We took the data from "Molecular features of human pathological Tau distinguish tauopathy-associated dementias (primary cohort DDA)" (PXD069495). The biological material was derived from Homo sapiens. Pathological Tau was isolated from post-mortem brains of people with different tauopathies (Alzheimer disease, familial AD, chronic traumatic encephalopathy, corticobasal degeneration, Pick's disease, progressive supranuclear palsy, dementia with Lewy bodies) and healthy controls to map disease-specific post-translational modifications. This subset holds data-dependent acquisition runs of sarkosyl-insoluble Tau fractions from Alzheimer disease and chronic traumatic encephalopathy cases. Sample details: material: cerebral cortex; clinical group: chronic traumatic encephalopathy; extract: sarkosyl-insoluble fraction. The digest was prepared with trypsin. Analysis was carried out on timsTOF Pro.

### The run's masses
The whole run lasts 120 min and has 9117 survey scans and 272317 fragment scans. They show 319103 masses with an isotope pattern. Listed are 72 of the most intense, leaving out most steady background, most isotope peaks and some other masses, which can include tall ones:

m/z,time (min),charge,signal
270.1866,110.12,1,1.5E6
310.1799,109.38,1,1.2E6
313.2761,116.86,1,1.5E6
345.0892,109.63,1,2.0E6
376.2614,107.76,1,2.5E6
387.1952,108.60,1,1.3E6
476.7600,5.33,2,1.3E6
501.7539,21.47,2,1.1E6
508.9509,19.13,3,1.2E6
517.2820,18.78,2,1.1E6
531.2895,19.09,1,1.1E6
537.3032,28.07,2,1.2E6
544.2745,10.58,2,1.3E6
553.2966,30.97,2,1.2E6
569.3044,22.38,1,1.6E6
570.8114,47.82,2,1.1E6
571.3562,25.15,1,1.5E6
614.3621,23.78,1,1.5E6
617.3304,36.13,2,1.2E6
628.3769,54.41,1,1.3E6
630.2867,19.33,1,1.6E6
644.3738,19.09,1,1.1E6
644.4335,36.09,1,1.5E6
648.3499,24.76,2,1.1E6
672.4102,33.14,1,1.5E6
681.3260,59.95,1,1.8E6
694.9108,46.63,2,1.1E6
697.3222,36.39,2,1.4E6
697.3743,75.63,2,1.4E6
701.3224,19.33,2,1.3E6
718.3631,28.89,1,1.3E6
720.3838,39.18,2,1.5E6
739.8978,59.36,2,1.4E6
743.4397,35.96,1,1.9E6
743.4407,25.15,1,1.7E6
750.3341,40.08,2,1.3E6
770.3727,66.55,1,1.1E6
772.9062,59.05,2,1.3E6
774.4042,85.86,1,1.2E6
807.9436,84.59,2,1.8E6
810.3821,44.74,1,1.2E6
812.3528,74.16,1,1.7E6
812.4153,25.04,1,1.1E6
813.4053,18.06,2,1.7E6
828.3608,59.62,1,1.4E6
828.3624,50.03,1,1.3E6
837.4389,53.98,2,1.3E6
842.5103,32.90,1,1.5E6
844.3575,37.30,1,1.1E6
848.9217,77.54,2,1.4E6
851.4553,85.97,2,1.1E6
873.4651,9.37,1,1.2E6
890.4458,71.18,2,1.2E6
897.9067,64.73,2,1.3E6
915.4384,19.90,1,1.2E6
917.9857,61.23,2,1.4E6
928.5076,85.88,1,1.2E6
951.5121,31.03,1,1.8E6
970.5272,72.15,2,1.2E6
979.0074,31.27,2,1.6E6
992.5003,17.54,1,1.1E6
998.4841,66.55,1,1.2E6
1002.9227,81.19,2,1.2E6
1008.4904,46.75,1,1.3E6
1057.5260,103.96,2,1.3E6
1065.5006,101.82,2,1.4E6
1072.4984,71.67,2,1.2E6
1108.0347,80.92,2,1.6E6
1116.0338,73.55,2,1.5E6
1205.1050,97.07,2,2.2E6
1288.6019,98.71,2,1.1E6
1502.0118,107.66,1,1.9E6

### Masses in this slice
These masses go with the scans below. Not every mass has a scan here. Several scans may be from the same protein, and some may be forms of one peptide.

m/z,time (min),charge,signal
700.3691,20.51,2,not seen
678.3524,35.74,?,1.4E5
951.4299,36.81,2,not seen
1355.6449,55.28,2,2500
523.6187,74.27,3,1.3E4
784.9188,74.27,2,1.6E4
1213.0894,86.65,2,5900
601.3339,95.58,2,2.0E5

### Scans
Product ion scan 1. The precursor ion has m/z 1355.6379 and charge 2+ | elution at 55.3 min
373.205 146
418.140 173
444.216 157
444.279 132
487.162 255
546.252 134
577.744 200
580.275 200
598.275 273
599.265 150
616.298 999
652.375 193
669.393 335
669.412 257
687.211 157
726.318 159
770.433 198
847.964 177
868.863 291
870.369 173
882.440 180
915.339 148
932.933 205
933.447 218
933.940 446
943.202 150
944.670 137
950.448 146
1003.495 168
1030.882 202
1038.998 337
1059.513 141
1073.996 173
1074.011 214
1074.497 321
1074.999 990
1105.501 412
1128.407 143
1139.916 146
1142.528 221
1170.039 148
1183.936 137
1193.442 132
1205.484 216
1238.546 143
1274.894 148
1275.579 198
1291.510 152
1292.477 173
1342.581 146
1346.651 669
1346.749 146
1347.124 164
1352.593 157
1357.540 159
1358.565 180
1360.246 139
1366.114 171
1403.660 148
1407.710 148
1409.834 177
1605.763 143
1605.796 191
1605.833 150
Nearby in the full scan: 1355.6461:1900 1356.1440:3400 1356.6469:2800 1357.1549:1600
Peaks accounted for:
mz,ion
444.28,y4
669.39,y6
770.43,y7
1407.71,y13
1605.80,y15
882.44,y17 2+
1039.00,y20 2+
373.21,b4
1105.50,b12
652.38,y6-NH3
1074.00,y21-NH3 2+
616.30,b7-H2O
1346.65,prec-H2O 2+
1347.12,prec-NH3 2+
1074.50,y21-NH3 2+ isotope
Proposed sequence: TASISSSPSEGTPTVGSYGC(+71.04)TPQSLPK (strong)
Source protein: La-related protein 1 (LARP1, Q6PKG0)

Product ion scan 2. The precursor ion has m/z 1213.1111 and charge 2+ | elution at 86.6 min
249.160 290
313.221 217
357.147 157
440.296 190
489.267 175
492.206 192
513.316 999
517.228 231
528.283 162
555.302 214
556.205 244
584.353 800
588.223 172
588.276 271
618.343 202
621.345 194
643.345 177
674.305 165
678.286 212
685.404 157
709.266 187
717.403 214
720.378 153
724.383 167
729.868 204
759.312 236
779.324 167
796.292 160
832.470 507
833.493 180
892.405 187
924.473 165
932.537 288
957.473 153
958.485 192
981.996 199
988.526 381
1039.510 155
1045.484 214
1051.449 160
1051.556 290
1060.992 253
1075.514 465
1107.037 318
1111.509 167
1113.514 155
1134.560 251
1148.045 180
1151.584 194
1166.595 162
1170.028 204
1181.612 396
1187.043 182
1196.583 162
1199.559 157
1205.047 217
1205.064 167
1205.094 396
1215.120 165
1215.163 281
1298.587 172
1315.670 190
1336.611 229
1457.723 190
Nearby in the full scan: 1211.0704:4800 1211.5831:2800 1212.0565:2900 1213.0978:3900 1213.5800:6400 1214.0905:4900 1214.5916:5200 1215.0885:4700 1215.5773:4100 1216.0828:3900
Peaks accounted for:
mz,ion
513.32,y5
584.35,y6
685.40,y7
832.47,y8
1107.04,y21 2+
440.30,b4
1336.61,b12
Proposed sequence: VLLNDGGYYDPETGVFTAPLAGR (strong)
Source protein: EMILIN-1 (EMILIN1, Q9Y6C2)

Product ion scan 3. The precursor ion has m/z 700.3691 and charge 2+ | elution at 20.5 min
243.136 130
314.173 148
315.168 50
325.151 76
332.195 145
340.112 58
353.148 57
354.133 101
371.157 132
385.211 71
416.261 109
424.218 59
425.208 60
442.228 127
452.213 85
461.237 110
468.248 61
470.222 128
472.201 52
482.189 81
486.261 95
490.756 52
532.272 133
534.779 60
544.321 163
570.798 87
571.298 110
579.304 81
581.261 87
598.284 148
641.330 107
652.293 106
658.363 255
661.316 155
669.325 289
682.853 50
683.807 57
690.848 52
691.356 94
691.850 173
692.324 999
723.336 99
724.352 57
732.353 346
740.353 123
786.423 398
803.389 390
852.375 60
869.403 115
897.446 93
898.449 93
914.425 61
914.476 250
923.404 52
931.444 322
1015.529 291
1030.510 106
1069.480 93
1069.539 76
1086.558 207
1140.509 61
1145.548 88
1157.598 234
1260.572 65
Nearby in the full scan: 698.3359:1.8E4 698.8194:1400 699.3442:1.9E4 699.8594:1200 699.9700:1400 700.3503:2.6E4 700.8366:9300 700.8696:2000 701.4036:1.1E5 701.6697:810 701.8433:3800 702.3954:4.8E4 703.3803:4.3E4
Peaks accounted for:
mz,ion
416.26,y3
544.32,y4
658.36,y5
786.42,y6
914.48,y7
1015.53,y8
1086.56,y9
1157.60,y10
579.30,y10 2+
243.14,b2
314.17,b3
385.21,b4
486.26,b5
641.33,y5-NH3
897.45,y7-NH3
1069.54,y9-NH3
534.78,y9-H2O 2+
570.80,y10-NH3 2+
468.25,b5-H2O
724.35,b7-H2O
691.36,prec-H2O 2+
691.85,prec-NH3 2+
571.30,y10-NH3 2+ isotope
898.45,y7-NH3 isotope
Proposed sequence: LEAATQQNQQLR (very strong)
Source protein: Golgin subfamily A member 2 (GOLGA2, Q08379)

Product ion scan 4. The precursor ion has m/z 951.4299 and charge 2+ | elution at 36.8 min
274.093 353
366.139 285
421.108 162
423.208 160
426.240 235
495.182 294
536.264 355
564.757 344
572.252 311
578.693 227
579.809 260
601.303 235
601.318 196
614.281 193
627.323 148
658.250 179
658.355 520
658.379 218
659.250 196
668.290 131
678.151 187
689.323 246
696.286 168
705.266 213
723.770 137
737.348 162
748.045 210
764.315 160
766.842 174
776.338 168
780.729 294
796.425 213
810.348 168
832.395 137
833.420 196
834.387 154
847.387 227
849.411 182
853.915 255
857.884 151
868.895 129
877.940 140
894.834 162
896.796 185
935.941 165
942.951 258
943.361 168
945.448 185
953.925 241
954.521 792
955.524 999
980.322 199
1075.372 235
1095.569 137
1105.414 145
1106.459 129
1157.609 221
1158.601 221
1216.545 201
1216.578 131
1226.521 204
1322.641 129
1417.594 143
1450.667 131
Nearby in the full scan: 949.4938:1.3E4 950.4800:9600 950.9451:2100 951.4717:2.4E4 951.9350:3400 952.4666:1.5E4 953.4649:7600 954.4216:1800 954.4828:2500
Peaks accounted for:
mz,ion
658.36,y6
832.40,y7
1216.58,y11
614.28,b6
668.29,b7-NH3
1226.52,b12-NH3
Proposed sequence: GLEEGQAQAGQC(+71.04)PSLEGR with an M+1 precursor (weak) or AMSC(+71.04)PSGEPHASTGREGR with an M+1 precursor (very weak) or GLEEGQ(+0.98)AQAGQC(+71.04)PSLEGR (very weak)
Source protein: EMILIN-1 (EMILIN1, Q9Y6C2), if the peptide is right

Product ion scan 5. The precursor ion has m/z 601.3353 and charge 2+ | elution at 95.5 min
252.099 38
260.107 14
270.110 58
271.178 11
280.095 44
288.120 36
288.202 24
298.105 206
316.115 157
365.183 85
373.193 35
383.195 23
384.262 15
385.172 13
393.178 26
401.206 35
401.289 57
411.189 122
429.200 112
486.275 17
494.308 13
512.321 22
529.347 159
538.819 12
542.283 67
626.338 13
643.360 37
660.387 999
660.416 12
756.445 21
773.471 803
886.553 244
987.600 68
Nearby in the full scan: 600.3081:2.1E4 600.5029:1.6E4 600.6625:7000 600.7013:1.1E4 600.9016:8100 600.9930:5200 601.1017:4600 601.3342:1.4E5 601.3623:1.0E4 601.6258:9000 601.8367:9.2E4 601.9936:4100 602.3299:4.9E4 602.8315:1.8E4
Peaks accounted for:
mz,ion
288.20,y2
401.29,y3
529.35,y4
660.39,y5
773.47,y6
271.18,y2-NH3
384.26,y3-NH3
512.32,y4-NH3
643.36,y5-NH3
756.45,y6-NH3
260.11,int MQ
373.19,int QIM
486.28,int IMQL
Proposed sequence: TAQQIMQLLR (strong)
Source protein: Golgin subfamily A member 2 (GOLGA2, Q08379)

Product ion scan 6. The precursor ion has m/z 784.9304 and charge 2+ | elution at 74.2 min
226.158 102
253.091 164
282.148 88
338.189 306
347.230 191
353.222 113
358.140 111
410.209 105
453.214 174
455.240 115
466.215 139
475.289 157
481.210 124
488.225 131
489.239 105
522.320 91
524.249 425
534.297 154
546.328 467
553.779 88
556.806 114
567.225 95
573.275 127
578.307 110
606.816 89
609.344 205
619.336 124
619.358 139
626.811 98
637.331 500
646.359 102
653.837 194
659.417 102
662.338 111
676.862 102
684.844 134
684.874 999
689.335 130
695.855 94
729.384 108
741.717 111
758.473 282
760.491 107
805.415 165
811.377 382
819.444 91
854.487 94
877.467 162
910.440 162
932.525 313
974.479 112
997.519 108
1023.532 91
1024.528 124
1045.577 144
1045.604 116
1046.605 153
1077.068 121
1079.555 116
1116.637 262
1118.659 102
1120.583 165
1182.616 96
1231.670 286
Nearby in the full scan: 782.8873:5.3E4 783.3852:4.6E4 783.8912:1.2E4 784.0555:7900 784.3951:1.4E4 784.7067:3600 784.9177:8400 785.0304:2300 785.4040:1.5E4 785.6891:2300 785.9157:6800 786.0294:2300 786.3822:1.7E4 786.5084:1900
Peaks accounted for:
mz,ion
347.23,y3
475.29,y4
546.33,y5
659.42,y6
758.47,y7
932.53,y8
1045.60,y9
1116.64,y10
1231.67,y11
684.87,y12 2+
338.19,b3
453.21,b4
524.25,b5
637.33,b6
811.38,b7
910.44,b8
1023.53,b9
662.34,b12 2+
653.84,b12-NH3 2+
Proposed sequence: SLHDALC(+71.04)VLAQTVK (very strong)
Source protein: T-complex protein 1 subunit beta (CCT2, P78371)

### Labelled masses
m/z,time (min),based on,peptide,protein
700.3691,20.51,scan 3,LEAATQQNQQLR,GOLGA2
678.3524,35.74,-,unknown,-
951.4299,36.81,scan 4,GLEEGQAQAGQC(+71.04)PSLEGR with an M+1 precursor (only a guess),"EMILIN1, if the peptide is right"
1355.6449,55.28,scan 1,TASISSSPSEGTPTVGSYGC(+71.04)TPQSLPK,LARP1
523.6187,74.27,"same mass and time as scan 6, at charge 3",SLHDALC(+71.04)VLAQTVK,CCT2
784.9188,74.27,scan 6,SLHDALC(+71.04)VLAQTVK,CCT2
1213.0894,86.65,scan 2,VLLNDGGYYDPETGVFTAPLAGR,EMILIN1
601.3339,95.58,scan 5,TAQQIMQLLR,GOLGA2

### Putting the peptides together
- Scans 3 and 5: 2 peptides of Golgin subfamily A member 2 (GOLGA2, Q08379). These scans cover residues 675-686 and 959-968 of its 1002 residues.